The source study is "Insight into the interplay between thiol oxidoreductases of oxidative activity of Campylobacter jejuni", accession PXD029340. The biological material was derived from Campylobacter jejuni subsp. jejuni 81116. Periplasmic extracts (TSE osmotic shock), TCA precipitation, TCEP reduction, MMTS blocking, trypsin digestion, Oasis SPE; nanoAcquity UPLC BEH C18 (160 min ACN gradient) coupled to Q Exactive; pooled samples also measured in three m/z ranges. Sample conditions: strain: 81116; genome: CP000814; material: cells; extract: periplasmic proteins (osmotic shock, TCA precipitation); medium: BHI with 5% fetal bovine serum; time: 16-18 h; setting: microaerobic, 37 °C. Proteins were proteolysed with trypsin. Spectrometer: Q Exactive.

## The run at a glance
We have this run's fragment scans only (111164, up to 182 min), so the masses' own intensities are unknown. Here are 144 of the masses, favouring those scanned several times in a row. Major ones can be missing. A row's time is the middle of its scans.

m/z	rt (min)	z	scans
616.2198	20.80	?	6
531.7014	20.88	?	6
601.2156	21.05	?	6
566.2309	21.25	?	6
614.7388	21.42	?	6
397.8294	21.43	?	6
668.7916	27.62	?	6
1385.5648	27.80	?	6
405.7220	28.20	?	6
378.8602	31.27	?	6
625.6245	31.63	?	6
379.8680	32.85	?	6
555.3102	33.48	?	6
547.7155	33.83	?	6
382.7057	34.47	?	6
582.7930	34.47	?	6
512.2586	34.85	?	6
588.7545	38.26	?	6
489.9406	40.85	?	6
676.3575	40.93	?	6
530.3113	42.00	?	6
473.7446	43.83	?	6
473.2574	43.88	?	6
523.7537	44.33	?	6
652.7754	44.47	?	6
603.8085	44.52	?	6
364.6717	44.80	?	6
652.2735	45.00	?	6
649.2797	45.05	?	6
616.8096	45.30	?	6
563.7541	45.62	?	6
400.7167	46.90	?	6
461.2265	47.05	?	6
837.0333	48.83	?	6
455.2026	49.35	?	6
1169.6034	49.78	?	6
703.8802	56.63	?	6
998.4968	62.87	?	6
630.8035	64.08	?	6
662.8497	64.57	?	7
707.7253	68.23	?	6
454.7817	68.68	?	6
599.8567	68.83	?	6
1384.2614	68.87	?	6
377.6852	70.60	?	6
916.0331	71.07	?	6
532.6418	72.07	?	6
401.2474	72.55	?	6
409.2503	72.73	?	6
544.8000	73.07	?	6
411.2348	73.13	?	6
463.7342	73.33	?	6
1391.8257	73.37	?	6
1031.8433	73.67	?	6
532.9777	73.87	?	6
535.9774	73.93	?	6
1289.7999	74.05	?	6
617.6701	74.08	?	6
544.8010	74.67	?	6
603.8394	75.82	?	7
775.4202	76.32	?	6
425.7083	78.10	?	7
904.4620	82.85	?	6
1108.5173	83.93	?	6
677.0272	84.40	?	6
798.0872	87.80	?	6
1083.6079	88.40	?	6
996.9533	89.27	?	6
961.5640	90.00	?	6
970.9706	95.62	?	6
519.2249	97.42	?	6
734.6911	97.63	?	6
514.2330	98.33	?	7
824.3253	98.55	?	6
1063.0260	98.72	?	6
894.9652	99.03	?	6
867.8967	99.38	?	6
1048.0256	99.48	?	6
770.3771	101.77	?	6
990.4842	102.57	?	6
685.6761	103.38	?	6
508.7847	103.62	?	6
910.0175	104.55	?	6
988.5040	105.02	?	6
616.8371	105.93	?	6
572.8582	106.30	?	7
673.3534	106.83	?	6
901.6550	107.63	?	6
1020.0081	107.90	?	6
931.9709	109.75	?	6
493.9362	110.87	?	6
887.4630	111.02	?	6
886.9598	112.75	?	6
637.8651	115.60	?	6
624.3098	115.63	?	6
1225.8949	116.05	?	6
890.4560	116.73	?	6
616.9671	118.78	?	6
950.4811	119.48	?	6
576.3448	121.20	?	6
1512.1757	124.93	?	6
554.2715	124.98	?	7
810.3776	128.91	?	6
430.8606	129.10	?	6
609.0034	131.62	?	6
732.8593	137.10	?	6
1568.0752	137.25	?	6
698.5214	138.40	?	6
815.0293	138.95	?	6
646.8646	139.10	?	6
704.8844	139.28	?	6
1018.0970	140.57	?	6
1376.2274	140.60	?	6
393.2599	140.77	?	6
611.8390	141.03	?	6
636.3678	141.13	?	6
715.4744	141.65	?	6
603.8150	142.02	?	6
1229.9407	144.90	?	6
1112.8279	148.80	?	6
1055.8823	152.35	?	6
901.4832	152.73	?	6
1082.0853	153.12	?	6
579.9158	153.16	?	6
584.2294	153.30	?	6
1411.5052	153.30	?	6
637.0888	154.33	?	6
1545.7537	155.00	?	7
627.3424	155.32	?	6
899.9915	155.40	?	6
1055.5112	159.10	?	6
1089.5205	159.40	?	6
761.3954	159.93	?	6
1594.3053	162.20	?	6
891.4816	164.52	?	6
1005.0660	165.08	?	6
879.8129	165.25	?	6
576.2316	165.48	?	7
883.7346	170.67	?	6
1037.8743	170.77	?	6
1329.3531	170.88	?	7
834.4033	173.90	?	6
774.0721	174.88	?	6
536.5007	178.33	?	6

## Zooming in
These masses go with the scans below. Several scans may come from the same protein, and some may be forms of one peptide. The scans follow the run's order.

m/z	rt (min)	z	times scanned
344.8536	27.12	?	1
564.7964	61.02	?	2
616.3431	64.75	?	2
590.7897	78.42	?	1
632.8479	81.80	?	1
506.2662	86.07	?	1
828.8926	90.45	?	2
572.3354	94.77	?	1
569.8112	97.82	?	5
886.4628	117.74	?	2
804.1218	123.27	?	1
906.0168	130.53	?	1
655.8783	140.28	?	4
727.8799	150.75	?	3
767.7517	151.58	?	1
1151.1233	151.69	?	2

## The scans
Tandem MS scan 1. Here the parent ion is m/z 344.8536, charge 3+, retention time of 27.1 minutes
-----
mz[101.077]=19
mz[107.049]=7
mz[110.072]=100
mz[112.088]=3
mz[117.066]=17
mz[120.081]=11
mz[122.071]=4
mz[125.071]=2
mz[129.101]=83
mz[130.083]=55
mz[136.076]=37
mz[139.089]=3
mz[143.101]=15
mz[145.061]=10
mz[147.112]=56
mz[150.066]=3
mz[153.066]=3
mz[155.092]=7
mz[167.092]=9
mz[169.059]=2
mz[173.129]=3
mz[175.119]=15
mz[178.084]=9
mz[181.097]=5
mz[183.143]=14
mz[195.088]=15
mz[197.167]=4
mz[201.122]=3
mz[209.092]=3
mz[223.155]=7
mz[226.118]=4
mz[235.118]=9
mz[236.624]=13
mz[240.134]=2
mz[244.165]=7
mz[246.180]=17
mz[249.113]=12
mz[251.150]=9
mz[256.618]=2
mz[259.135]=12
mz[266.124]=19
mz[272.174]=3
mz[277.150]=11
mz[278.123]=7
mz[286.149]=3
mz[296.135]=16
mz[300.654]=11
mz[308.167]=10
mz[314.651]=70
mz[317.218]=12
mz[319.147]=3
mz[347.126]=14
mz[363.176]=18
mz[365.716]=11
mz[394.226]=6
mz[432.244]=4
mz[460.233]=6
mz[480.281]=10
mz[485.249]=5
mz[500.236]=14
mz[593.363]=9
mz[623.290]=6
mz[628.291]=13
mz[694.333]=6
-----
Peak identities: 147.112 -> y1, 246.180 -> y2, 317.218 -> y3, 480.281 -> y4, 593.363 -> y5, 365.716 -> y6^2, 394.226 -> y7^2, 145.061 -> b2, 129.101 -> y1-18, 117.066 -> a2, 278.123 -> internal-TGH-18, 296.135 -> internal-TGH, 485.249 -> internal-HLYA, 110.072 -> H immonium, 136.076 -> Y immonium
Best hit: GSTGHLYAVK
P(correct): 99%
Close rivals: none close
Protein: Transporter substrate-binding domain-containing protein (FVY41_06890, A0A6F9LBY7)

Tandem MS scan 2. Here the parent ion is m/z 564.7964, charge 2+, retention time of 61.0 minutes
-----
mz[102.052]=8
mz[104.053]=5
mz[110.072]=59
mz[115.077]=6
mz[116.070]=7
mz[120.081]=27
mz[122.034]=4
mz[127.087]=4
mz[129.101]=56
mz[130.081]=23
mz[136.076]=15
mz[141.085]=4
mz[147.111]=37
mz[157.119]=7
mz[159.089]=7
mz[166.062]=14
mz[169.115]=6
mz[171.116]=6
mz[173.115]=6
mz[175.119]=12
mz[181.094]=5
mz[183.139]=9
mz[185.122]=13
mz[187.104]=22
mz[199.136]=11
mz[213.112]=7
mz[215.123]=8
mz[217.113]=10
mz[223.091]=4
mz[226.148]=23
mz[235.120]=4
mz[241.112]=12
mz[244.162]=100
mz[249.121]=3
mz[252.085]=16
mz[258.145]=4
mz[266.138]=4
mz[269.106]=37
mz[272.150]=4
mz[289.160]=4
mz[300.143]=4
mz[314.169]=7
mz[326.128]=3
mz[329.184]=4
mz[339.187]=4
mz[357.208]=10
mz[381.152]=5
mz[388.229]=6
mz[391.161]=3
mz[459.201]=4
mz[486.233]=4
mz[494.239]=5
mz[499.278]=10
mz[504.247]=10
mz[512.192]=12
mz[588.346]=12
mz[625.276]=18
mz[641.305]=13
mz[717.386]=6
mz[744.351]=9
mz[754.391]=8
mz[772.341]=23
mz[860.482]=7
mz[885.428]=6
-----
Peak identities: 147.111 -> y1, 244.162 -> y2, 860.482 -> y8, 499.278 -> y9^2, 269.106 -> b2, 326.128 -> b3, 512.192 -> b5, 625.276 -> b6, 772.341 -> b7, 885.428 -> b8, 129.101 -> y1-18, 241.112 -> a2, 744.351 -> a7, 381.152 -> internal-HGGE, 104.053 -> M immonium, 110.072 -> H immonium, 120.081 -> F immonium
Best hit: MHGGEIFIPK
P(correct): 99%
Close rivals: none close
Protein: UDP-N-acetylglucosamine 4,6-dehydratase (inverting) (pseB, Q0P8W4)

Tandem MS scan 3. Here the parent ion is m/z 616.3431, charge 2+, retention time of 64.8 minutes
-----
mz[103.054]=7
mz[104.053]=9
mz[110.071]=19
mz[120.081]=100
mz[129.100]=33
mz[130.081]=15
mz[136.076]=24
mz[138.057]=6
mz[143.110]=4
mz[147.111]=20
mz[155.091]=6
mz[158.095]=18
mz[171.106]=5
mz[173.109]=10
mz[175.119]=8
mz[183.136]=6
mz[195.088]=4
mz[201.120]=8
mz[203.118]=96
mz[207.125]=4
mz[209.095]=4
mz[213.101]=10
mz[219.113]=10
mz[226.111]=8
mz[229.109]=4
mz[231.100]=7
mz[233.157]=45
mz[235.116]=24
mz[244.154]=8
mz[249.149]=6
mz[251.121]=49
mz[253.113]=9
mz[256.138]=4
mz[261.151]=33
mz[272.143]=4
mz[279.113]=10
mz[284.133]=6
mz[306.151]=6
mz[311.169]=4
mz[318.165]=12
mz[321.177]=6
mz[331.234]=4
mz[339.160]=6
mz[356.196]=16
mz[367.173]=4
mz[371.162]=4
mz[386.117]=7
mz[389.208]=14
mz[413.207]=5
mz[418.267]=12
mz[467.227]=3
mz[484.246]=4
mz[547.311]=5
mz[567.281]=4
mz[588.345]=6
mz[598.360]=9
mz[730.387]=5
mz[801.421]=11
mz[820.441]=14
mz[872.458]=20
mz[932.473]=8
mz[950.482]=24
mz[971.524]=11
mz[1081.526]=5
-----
Peak identities: 147.111 -> y1, 261.151 -> y2, 389.208 -> y4, 801.421 -> y8, 872.458 -> y9, 730.387 -> b7, 971.524 -> b10, 129.100 -> y1-18, 371.162 -> internal-AANN, 120.081 -> F immonium
Best hit: LFVAANNIAGNK
P(correct): 99%
Close rivals: none close
Protein: UDP-N-acetylglucosamine 4,6-dehydratase (inverting) (pseB, Q0P8W4)

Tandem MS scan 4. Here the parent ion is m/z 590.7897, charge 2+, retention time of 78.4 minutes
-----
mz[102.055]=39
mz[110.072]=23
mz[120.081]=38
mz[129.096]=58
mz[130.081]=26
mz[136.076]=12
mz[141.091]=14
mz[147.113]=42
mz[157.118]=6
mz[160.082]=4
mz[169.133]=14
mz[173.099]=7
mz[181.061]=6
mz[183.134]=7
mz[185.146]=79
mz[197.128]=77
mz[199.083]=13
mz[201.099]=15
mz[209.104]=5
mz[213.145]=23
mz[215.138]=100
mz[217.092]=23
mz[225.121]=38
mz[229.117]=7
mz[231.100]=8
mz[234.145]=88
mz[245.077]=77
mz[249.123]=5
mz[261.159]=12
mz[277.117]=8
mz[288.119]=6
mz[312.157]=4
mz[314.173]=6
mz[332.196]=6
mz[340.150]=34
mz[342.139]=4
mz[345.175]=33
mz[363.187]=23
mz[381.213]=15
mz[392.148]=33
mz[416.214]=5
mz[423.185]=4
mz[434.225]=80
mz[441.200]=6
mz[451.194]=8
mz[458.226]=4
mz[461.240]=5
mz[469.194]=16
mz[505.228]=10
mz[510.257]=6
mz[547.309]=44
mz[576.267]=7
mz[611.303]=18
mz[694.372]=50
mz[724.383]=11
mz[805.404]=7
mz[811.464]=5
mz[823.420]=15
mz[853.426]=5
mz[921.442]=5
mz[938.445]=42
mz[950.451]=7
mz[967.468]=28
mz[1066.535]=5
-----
Peak identities: 147.113 -> y1, 234.145 -> y2, 363.187 -> y3, 434.225 -> y4, 547.309 -> y5, 694.372 -> y6, 823.420 -> y7, 938.445 -> y8, 345.175 -> y3-18, 416.214 -> y4-18, 805.404 -> y7-18, 225.121 -> b2-18, 340.150 -> b3-18, 469.194 -> b4-18, 102.055 -> a1, 215.138 -> a2, 229.117 -> internal-LD, 245.077 -> internal-DE, 249.123 -> internal-EF-28, 261.159 -> internal-FI, 277.117 -> internal-EF, 288.119 -> internal-AES, 314.173 -> internal-IAE, 332.196 -> internal-FIA, 392.148 -> internal-DEF, 461.240 -> internal-EFIA, 505.228 -> internal-LDEF, 120.081 -> F immonium
Best hit: ELDEFIAESK
P(correct): 99%
Close rivals: none close
Protein: Transporter substrate-binding domain-containing protein (FVY41_06890, A0A6F9LBY7)

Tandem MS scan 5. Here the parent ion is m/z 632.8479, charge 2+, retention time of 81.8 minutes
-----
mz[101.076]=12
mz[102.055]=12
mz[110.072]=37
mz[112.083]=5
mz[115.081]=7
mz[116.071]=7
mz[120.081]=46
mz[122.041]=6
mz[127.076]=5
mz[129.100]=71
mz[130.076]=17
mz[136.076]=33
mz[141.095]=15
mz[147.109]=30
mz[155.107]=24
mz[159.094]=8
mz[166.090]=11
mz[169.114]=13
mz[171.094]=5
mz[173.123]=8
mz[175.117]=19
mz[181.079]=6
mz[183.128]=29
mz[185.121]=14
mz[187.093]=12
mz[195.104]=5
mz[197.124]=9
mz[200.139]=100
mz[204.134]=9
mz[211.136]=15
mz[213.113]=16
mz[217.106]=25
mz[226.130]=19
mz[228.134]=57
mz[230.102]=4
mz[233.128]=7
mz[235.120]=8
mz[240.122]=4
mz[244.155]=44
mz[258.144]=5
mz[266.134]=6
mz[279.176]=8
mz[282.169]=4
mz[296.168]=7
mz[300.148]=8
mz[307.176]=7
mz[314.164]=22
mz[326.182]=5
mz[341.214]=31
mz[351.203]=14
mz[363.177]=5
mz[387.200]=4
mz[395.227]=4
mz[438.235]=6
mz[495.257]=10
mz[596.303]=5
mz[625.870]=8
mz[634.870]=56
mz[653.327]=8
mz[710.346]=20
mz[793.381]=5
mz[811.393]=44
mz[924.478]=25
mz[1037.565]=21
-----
Peak identities: 204.134 -> y2, 351.203 -> y3, 438.235 -> y4, 495.257 -> y5, 596.303 -> y6, 653.327 -> y7, 710.346 -> y8, 811.393 -> y9, 924.478 -> y10, 1037.565 -> y11, 228.134 -> b2, 341.214 -> b3, 793.381 -> y9-18, 200.139 -> a2, 120.081 -> F immonium
Best hit: NILITGGTGSFGK
P(correct): 99%
Close rivals: none close
Protein: UDP-N-acetylglucosamine 4,6-dehydratase (inverting) (pseB, Q0P8W4)

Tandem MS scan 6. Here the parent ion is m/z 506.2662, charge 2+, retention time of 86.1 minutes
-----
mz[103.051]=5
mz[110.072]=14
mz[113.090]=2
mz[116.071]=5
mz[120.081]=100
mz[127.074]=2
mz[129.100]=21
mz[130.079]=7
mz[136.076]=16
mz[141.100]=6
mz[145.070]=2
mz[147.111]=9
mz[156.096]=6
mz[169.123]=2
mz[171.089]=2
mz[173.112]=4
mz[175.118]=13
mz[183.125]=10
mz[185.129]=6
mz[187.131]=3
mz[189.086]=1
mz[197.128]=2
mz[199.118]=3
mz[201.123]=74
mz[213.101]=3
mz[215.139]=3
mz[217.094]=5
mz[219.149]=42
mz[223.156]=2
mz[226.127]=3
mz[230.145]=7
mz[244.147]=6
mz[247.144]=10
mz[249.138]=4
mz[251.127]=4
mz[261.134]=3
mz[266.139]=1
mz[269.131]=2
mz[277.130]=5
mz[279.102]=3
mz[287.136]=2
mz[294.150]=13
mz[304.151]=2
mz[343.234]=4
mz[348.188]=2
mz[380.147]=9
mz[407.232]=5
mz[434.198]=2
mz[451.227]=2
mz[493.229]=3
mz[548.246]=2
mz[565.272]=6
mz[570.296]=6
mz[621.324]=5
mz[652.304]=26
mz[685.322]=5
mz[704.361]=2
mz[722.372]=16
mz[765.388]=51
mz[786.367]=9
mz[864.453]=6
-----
Peak identities: 175.118 -> y1, 451.227 -> y3, 565.272 -> y4, 652.304 -> y5, 765.388 -> y6, 864.453 -> y7, 247.144 -> b2, 287.136 -> y2-17, 434.198 -> y3-17, 548.246 -> y4-17, 219.149 -> a2, 201.123 -> internal-LS, 120.081 -> F immonium
Best hit: FVLSNFER
P(correct): 99%
Close rivals: none close
Protein: UDP-N-acetylglucosamine 4,6-dehydratase (inverting) (pseB, Q0P8W4)

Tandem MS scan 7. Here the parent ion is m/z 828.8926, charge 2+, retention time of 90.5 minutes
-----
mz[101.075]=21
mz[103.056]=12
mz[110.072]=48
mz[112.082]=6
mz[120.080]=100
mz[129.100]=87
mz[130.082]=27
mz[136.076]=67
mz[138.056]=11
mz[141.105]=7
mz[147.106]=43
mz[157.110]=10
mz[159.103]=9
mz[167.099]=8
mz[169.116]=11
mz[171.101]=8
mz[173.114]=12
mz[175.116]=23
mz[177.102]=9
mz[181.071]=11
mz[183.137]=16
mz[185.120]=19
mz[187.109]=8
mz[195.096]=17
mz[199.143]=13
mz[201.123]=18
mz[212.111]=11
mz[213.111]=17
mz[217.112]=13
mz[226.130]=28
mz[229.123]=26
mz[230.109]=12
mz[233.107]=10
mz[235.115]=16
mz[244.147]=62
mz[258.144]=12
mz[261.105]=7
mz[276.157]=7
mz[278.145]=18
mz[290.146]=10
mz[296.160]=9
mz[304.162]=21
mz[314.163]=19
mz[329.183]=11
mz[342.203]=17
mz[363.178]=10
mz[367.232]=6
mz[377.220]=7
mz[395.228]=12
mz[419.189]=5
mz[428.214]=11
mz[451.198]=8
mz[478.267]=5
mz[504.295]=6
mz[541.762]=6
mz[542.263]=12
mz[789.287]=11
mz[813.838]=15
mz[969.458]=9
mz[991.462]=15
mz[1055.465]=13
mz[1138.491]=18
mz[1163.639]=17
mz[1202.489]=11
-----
Peak identities: 175.116 -> y1, 304.162 -> y2, 419.189 -> y3, 1055.465 -> y9, 1202.489 -> y10, 342.203 -> b3, 157.110 -> y1-18, 991.462 -> y9-64, 201.123 -> a2
Best hit: IDLIM[Oxidation]SSM[Oxidation]TITDER
P(correct): 75%
Close rivals: other (25%)
Protein: Transporter substrate-binding domain-containing protein (FVY41_06890, A0A6F9LBY7), if the peptide is right

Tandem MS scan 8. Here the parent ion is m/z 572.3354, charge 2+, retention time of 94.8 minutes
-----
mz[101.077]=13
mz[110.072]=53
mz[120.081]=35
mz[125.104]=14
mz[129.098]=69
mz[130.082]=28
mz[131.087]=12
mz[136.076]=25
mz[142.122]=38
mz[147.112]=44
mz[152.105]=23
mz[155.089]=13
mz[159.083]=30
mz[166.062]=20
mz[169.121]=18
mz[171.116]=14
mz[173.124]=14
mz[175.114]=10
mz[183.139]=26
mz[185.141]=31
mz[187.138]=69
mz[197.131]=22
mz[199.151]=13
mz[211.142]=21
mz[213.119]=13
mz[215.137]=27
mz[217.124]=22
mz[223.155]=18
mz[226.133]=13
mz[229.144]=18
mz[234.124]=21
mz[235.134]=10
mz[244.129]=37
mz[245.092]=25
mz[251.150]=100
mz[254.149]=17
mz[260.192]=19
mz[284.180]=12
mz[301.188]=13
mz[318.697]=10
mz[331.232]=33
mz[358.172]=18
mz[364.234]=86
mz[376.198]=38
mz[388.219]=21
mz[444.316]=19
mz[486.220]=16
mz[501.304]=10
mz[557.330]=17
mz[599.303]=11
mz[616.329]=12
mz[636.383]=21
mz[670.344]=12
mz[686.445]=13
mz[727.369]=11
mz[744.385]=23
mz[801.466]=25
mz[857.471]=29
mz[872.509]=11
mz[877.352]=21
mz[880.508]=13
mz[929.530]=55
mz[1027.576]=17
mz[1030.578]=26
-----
Peak identities: 147.112 -> y1, 331.232 -> y3, 444.316 -> y4, 686.445 -> y6, 801.466 -> y7, 872.509 -> y8, 929.530 -> y9, 1030.578 -> y10, 215.137 -> b2, 197.131 -> b2-18, 254.149 -> b3-18
Best hit: LTGADELIALK
P(correct): 99%
Close rivals: none close
Protein: Basal-body rod modification protein FlgD (flgD, A0AB36G526)
Another precursor seems to contribute: IGILQDISGPK (2+), giving 301.188 -> y3, 388.219 -> y4, 501.304 -> y5, 616.329 -> y6, 744.385 -> y7, 857.471 -> y8, 1027.576 -> y10

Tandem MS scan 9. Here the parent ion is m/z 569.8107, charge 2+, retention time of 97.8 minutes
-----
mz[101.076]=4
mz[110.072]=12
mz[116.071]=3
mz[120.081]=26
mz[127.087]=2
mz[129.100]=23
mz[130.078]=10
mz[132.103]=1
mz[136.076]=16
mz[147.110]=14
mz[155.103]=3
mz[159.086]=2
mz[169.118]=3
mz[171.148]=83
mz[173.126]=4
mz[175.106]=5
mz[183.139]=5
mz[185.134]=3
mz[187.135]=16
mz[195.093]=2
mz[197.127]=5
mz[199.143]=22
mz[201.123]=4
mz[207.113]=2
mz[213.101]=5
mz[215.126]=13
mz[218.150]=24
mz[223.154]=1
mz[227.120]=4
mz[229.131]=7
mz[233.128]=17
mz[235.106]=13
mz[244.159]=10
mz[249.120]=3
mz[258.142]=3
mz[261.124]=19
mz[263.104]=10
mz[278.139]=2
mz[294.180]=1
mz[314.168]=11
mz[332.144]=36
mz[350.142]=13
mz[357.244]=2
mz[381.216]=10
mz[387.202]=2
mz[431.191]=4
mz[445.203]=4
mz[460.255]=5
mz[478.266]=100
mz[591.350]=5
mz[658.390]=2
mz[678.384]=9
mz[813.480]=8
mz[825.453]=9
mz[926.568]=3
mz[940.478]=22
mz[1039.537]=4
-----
Peak identities: 147.110 -> y1, 218.150 -> y2, 381.216 -> y3, 478.266 -> y4, 591.350 -> y5, 678.384 -> y6, 825.453 -> y7, 940.478 -> y8, 1039.537 -> y9, 199.143 -> b2, 314.168 -> b3, 201.123 -> y2-17, 460.255 -> y4-18, 171.148 -> a2, 207.113 -> internal-FS-28, 233.128 -> internal-PY-28, 235.106 -> internal-FS, 261.124 -> internal-PY, 263.104 -> internal-DF, 120.081 -> F immonium, 136.076 -> Y immonium
Best hit: VVDFSIPYAK
P(correct): 99%
Close rivals: none close
Protein: Transporter substrate-binding domain-containing protein (FVY41_06890, A0A6F9LBY7)

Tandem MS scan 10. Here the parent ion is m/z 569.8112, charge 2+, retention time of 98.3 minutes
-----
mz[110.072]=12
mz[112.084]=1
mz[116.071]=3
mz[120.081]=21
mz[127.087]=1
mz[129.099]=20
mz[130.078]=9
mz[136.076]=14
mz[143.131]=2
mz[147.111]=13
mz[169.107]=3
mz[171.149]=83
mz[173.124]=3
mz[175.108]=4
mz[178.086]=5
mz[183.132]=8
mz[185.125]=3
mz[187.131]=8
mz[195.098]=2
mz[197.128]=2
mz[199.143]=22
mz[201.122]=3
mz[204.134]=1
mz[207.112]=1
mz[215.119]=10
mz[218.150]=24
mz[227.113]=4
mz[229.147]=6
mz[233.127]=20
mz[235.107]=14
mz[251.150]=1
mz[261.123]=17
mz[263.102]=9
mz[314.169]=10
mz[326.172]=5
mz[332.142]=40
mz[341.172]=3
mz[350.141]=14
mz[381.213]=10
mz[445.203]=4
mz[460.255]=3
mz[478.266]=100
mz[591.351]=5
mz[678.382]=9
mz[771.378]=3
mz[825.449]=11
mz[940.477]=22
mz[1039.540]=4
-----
Same precursor as scan 9. Recurring here: that scan's y2, y3, y4, y5, y6, y7, y8 and y9.
Peak identities: 147.111 -> y1, 218.150 -> y2, 381.213 -> y3, 478.266 -> y4, 591.351 -> y5, 678.382 -> y6, 825.449 -> y7, 940.477 -> y8, 1039.540 -> y9, 199.143 -> b2, 314.169 -> b3, 201.122 -> y2-17, 460.255 -> y4-18, 171.149 -> a2, 207.112 -> internal-FS-28, 233.127 -> internal-PY-28, 235.107 -> internal-FS, 261.123 -> internal-PY, 263.102 -> internal-DF, 120.081 -> F immonium, 136.076 -> Y immonium
Best hit: VVDFSIPYAK
P(correct): 99%
Close rivals: none close
Protein: Transporter substrate-binding domain-containing protein (FVY41_06890, A0A6F9LBY7)

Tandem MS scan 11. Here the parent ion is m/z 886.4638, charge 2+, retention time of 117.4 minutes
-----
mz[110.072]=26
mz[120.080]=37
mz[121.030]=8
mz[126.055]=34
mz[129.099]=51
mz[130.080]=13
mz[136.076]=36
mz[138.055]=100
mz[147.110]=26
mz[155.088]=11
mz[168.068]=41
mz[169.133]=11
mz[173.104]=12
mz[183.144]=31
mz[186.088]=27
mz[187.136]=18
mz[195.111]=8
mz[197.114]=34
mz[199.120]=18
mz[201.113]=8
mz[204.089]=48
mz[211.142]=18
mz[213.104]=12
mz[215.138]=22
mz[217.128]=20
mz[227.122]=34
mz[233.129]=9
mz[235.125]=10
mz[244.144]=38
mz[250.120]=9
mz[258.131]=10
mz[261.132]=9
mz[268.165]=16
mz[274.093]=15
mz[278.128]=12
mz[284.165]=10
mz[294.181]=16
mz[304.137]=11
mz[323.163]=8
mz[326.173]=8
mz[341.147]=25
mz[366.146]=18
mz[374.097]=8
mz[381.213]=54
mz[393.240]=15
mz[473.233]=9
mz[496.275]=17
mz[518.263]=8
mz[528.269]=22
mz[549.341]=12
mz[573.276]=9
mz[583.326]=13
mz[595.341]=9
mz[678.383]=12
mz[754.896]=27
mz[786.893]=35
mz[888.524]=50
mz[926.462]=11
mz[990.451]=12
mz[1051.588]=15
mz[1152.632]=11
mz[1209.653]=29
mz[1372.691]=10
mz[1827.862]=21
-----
Peak identities: 294.181 -> y2, 549.341 -> y5, 678.383 -> y6, 888.524 -> y8, 1051.588 -> y9, 1152.632 -> y10, 1209.653 -> y11, 215.138 -> b2, 268.165 -> b3-18, 120.080 -> F immonium, 136.076 -> Y immonium
Best hit: ITANYGTYPIEGVVFK
P(correct): 99%
Close rivals: none close
Protein: Basal-body rod modification protein FlgD (flgD, A0AB36G526)

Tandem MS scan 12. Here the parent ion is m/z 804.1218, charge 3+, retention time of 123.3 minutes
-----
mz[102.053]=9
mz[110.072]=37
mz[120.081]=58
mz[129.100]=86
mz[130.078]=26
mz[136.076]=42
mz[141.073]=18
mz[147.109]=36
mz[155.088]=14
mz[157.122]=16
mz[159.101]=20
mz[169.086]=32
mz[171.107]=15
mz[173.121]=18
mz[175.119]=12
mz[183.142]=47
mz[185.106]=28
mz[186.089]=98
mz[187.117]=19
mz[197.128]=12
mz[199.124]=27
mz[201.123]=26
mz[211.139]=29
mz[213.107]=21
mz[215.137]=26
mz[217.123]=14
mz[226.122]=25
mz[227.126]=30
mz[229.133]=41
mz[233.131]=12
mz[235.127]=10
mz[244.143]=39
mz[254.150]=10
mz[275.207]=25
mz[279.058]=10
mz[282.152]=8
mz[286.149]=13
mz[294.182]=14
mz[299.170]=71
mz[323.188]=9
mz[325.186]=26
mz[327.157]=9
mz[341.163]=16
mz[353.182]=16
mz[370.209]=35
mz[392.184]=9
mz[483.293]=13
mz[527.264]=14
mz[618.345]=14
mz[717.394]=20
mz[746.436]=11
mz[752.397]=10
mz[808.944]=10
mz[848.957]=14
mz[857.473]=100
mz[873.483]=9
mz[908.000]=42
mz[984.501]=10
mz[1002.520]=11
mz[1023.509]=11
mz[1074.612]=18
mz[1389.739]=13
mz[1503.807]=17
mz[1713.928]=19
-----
Peak identities: 275.207 -> y2, 618.345 -> y5, 746.436 -> y6, 1074.612 -> y9, 1389.739 -> y12, 1503.807 -> y13, 752.397 -> y13^2, 808.944 -> y14^2, 1713.928 -> y15, 857.473 -> y15^2, 908.000 -> y16^2, 186.089 -> b2, 299.170 -> b3, 370.209 -> b4, 483.293 -> b5, 848.957 -> y15-17^2, 353.182 -> b4-17, 325.186 -> internal-PLN
Best hit: ANLAILTPLNSDITNIKDLDKK
P(correct): 99%
Close rivals: none close
Protein: Transporter substrate-binding domain-containing protein (FVY41_06890, A0A6F9LBY7)

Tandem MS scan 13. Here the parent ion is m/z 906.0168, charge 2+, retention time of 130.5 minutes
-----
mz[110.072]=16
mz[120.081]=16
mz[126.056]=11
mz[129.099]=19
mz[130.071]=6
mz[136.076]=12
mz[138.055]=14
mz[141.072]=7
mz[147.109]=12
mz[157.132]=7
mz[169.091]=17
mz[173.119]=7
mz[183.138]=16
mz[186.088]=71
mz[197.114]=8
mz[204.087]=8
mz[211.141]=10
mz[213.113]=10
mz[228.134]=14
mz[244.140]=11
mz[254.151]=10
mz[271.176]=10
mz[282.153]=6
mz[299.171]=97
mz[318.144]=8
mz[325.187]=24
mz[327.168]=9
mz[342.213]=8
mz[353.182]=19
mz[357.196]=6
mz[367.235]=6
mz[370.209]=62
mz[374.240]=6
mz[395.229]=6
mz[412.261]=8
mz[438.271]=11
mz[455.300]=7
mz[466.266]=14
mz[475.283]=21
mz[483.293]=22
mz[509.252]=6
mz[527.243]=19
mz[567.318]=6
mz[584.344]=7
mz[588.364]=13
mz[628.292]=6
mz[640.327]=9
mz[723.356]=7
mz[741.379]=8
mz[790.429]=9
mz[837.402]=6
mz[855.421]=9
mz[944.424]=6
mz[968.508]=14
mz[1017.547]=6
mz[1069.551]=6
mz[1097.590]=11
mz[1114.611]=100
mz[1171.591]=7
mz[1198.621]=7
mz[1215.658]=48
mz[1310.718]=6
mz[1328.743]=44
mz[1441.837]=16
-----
Against scan 12, this peptide measures about 599.32 Da lighter. Recurring here: that scan's b2, b3, b4 and b5. Moved by the same mass: scan 12's y9 to 475.283 (y4 here), y12 to 790.429 (y7 here), y15 to 1114.611 (y10 here).
Peak identities: 374.240 -> y3, 475.283 -> y4, 790.429 -> y7, 1114.611 -> y10, 1215.658 -> y11, 1328.743 -> y12, 1441.837 -> y13, 186.088 -> b2, 299.171 -> b3, 370.209 -> b4, 483.293 -> b5, 1097.590 -> y10-17, 1198.621 -> y11-17, 353.182 -> b4-17, 466.266 -> b5-17, 271.176 -> a3, 342.213 -> a4, 455.300 -> a5, 228.134 -> internal-NL, 325.187 -> internal-PLN, 527.243 -> internal-PLNSD, 640.327 -> internal-PLNSDI
Best hit: ANLAILTPLNSDITNIK
P(correct): 99%
Close rivals: none close
Protein: Transporter substrate-binding domain-containing protein (FVY41_06890, A0A6F9LBY7)

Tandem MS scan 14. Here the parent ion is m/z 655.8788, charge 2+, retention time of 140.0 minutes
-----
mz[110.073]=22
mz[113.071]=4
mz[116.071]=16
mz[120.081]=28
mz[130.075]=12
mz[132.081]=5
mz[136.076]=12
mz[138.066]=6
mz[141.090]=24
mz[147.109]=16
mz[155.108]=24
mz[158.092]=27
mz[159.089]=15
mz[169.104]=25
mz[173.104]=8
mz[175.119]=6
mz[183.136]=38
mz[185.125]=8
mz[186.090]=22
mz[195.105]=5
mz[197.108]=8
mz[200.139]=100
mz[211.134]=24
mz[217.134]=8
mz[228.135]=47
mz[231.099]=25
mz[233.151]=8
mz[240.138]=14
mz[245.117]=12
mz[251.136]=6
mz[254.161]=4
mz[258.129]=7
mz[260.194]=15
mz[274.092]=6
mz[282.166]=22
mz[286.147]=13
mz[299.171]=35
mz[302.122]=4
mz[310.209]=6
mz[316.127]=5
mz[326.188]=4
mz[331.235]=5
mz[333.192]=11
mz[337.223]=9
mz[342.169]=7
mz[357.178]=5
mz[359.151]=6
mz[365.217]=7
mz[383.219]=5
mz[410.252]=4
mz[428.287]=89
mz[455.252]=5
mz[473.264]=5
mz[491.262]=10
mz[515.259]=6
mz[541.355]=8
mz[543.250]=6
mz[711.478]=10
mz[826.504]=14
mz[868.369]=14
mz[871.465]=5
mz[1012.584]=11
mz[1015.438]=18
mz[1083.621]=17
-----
Peak identities: 260.194 -> y2, 331.235 -> y3, 428.287 -> y4, 711.478 -> y7, 826.504 -> y8, 1012.584 -> y9, 1083.621 -> y10, 228.135 -> b2, 299.171 -> b3, 200.139 -> a2, 159.089 -> W immonium
Best hit: NIAWDGLIPALK
P(correct): 99%
Close rivals: none close
Protein: Transporter substrate-binding domain-containing protein (FVY41_06890, A0A6F9LBY7)

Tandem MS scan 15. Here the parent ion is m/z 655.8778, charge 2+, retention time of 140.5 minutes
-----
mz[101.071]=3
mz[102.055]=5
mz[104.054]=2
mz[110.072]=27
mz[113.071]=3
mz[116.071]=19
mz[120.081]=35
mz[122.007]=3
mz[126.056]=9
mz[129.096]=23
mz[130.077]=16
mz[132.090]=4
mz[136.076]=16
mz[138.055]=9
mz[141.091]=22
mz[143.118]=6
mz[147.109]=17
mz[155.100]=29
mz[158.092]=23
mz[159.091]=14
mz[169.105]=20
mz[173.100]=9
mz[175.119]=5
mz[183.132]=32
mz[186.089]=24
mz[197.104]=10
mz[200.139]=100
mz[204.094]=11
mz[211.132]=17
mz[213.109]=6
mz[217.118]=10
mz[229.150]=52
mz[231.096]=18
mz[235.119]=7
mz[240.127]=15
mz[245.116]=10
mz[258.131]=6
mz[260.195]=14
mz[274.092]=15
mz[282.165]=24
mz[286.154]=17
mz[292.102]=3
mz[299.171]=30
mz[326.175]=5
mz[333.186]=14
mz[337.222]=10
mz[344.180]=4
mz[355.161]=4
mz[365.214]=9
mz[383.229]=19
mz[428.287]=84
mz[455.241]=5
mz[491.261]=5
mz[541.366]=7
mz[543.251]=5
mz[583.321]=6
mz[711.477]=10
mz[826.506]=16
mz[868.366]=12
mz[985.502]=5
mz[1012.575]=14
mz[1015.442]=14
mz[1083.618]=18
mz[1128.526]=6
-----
Same precursor as scan 14. Recurring here: that scan's b3, y2, y4, y7, y8, y9 and y10.
Peak identities: 260.195 -> y2, 428.287 -> y4, 541.366 -> y5, 711.477 -> y7, 826.506 -> y8, 1012.575 -> y9, 1083.618 -> y10, 299.171 -> b3, 200.139 -> a2, 159.091 -> W immonium
Best hit: NIAWDGLIPALK
P(correct): 99%
Close rivals: none close
Protein: Transporter substrate-binding domain-containing protein (FVY41_06890, A0A6F9LBY7)

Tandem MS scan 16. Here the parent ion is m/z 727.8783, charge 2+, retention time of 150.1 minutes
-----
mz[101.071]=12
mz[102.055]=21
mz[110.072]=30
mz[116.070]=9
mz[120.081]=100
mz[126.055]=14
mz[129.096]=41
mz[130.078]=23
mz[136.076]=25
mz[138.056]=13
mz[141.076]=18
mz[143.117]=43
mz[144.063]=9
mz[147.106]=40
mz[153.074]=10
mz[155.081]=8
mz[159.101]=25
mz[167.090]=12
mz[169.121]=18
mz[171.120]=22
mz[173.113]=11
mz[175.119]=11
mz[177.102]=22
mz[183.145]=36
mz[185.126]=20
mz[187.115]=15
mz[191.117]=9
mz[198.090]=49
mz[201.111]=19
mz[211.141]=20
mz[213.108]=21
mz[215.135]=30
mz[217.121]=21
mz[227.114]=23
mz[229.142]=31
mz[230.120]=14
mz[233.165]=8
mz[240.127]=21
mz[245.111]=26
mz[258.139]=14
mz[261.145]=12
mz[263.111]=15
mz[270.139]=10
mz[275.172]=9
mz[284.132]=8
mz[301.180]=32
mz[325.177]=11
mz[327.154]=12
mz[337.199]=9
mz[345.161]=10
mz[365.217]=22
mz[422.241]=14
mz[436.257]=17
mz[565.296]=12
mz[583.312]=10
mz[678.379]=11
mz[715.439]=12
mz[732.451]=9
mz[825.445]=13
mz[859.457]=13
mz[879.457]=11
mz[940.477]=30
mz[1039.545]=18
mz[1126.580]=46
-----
Peak identities: 365.217 -> y3, 436.257 -> y4, 565.296 -> y5, 678.379 -> y6, 825.445 -> y7, 940.477 -> y8, 1039.545 -> y9, 1126.580 -> y10, 198.090 -> b3-18, 102.055 -> E immonium, 120.081 -> F immonium
Best hit: ASGISVDFLEAFAK
P(correct): 99%
Close rivals: none close
Protein: Transporter substrate-binding domain-containing protein (FVY41_06890, A0A6F9LBY7)

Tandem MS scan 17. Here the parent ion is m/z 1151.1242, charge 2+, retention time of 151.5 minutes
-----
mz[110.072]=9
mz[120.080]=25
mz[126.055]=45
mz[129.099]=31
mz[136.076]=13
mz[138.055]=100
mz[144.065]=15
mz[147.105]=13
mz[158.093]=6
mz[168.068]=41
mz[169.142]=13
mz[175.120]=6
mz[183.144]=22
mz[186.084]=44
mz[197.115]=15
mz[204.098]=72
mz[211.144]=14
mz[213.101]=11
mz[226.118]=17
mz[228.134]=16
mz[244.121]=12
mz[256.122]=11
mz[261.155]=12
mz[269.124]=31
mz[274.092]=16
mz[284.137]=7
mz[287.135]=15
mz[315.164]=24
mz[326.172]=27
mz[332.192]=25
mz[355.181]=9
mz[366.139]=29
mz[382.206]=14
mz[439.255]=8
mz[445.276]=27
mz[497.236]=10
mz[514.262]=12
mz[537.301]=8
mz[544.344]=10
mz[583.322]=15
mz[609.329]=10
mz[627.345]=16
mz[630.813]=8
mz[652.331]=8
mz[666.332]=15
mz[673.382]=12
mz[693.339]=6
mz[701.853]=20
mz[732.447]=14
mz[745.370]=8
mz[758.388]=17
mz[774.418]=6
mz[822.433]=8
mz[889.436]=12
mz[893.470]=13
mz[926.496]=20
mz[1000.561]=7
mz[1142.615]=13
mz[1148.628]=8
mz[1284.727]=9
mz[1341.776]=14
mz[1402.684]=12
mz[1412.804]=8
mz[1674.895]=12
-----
Peak identities: 332.192 -> y3, 445.276 -> y4, 544.344 -> y5, 673.382 -> y6, 1284.727 -> y12, 1412.804 -> y13, 1674.895 -> y15, 186.084 -> b2, 287.135 -> b3, 514.262 -> b5, 627.345 -> b6, 774.418 -> b7, 889.436 -> b8, 630.813 -> b11^2, 666.332 -> b12^2, 1402.684 -> b13, 701.853 -> b13^2, 758.388 -> b14^2, 315.164 -> y3-17, 269.124 -> b3-18, 382.206 -> b4-18, 497.236 -> b5-17, 609.329 -> b6-18, 693.339 -> b13-17^2, 158.093 -> a2, 1142.615 -> precursor-17^2, 120.080 -> F immonium
Best hit: NATINLFDKENAAILEVIQGK
P(correct): 99%
Close rivals: none close
Protein: Transporter substrate-binding domain-containing protein (FVY41_06890, A0A6F9LBY7)

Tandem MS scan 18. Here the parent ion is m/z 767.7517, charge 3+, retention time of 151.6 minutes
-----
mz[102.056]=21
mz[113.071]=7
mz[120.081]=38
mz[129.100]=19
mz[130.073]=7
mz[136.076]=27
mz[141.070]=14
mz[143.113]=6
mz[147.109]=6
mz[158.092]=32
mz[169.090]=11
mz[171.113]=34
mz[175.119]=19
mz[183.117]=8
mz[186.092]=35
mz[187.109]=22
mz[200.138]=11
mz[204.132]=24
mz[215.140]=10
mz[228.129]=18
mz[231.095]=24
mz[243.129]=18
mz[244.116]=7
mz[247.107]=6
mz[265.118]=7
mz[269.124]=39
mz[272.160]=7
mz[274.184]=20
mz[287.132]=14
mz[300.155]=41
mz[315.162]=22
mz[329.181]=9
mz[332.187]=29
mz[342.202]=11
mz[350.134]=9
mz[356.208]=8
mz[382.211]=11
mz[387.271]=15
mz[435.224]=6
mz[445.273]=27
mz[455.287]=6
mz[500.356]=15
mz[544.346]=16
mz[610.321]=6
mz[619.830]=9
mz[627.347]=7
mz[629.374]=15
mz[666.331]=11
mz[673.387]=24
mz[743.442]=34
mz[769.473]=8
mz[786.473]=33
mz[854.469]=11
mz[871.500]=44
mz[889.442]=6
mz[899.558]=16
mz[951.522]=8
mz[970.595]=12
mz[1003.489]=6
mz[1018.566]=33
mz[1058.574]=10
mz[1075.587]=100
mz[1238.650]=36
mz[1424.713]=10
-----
Same neutral mass as scan 17, at another charge and at about the same time. Recurring here: that scan's b3, b6, b8, b12^2, y3, y4, y5 and y6.
Peak identities: 204.132 -> y2, 332.187 -> y3, 445.273 -> y4, 544.346 -> y5, 673.387 -> y6, 786.473 -> y7, 899.558 -> y8, 970.595 -> y9, 951.522 -> y17^2, 1058.574 -> y19^2, 287.132 -> b3, 627.347 -> b6, 889.442 -> b8, 666.331 -> b12^2, 187.109 -> y2-17, 315.162 -> y3-17, 269.124 -> b3-18, 382.211 -> b4-18, 610.321 -> b6-17, 158.092 -> a2, 329.181 -> internal-TIN, 342.202 -> internal-LEV, 455.287 -> internal-ILEV, 102.056 -> E immonium, 120.081 -> F immonium
Best hit: NATINLFDKENAAILEVIQGK
P(correct): 99%
Close rivals: none close
Protein: Transporter substrate-binding domain-containing protein (FVY41_06890, A0A6F9LBY7)

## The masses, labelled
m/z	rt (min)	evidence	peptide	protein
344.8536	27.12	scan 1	GSTGHLYAVK	Transporter substrate-binding domain-containing protein (A0A6F9LBY7)
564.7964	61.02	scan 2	MHGGEIFIPK	pseB
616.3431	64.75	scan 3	LFVAANNIAGNK	pseB
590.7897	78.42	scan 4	ELDEFIAESK	Transporter substrate-binding domain-containing protein (A0A6F9LBY7)
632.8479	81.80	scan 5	NILITGGTGSFGK	pseB
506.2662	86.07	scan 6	FVLSNFER	pseB
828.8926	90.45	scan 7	IDLIM[Oxidation]SSM[Oxidation]TITDER (uncertain)	Transporter substrate-binding domain-containing protein (A0A6F9LBY7), if the peptide is right
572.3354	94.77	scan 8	LTGADELIALK	flgD
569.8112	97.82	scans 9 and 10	VVDFSIPYAK	Transporter substrate-binding domain-containing protein (A0A6F9LBY7)
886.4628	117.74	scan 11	ITANYGTYPIEGVVFK	flgD
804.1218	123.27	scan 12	ANLAILTPLNSDITNIKDLDKK	Transporter substrate-binding domain-containing protein (A0A6F9LBY7)
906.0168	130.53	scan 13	ANLAILTPLNSDITNIK	Transporter substrate-binding domain-containing protein (A0A6F9LBY7)
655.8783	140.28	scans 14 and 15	NIAWDGLIPALK	Transporter substrate-binding domain-containing protein (A0A6F9LBY7)
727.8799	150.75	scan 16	ASGISVDFLEAFAK	Transporter substrate-binding domain-containing protein (A0A6F9LBY7)
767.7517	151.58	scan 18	NATINLFDKENAAILEVIQGK	Transporter substrate-binding domain-containing protein (A0A6F9LBY7)
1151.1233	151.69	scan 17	NATINLFDKENAAILEVIQGK	Transporter substrate-binding domain-containing protein (A0A6F9LBY7)

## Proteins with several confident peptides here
- Scans 1, 4, 9, 10, 12, 13, 14, 15, 16, 17 and 18: 8 peptides of Transporter substrate-binding domain-containing protein (FVY41_06890, A0A6F9LBY7). These scans cover residues 41-54, 64-75, 95-126, 135-144, 148-168 and 218-227 of its 256 residues. Scan 7 may belong here too.
- Scans 2, 3, 5 and 6: 4 peptides of UDP-N-acetylglucosamine 4,6-dehydratase (inverting) (pseB, Q0P8W4). These scans cover residues 6-18, 145-156 and 210-227 of its 334 residues.
- Scans 8 and 11: 2 peptides of Basal-body rod modification protein FlgD (flgD, A0AB36G526). These scans cover residues 134-144 and 216-231 of its 299 residues.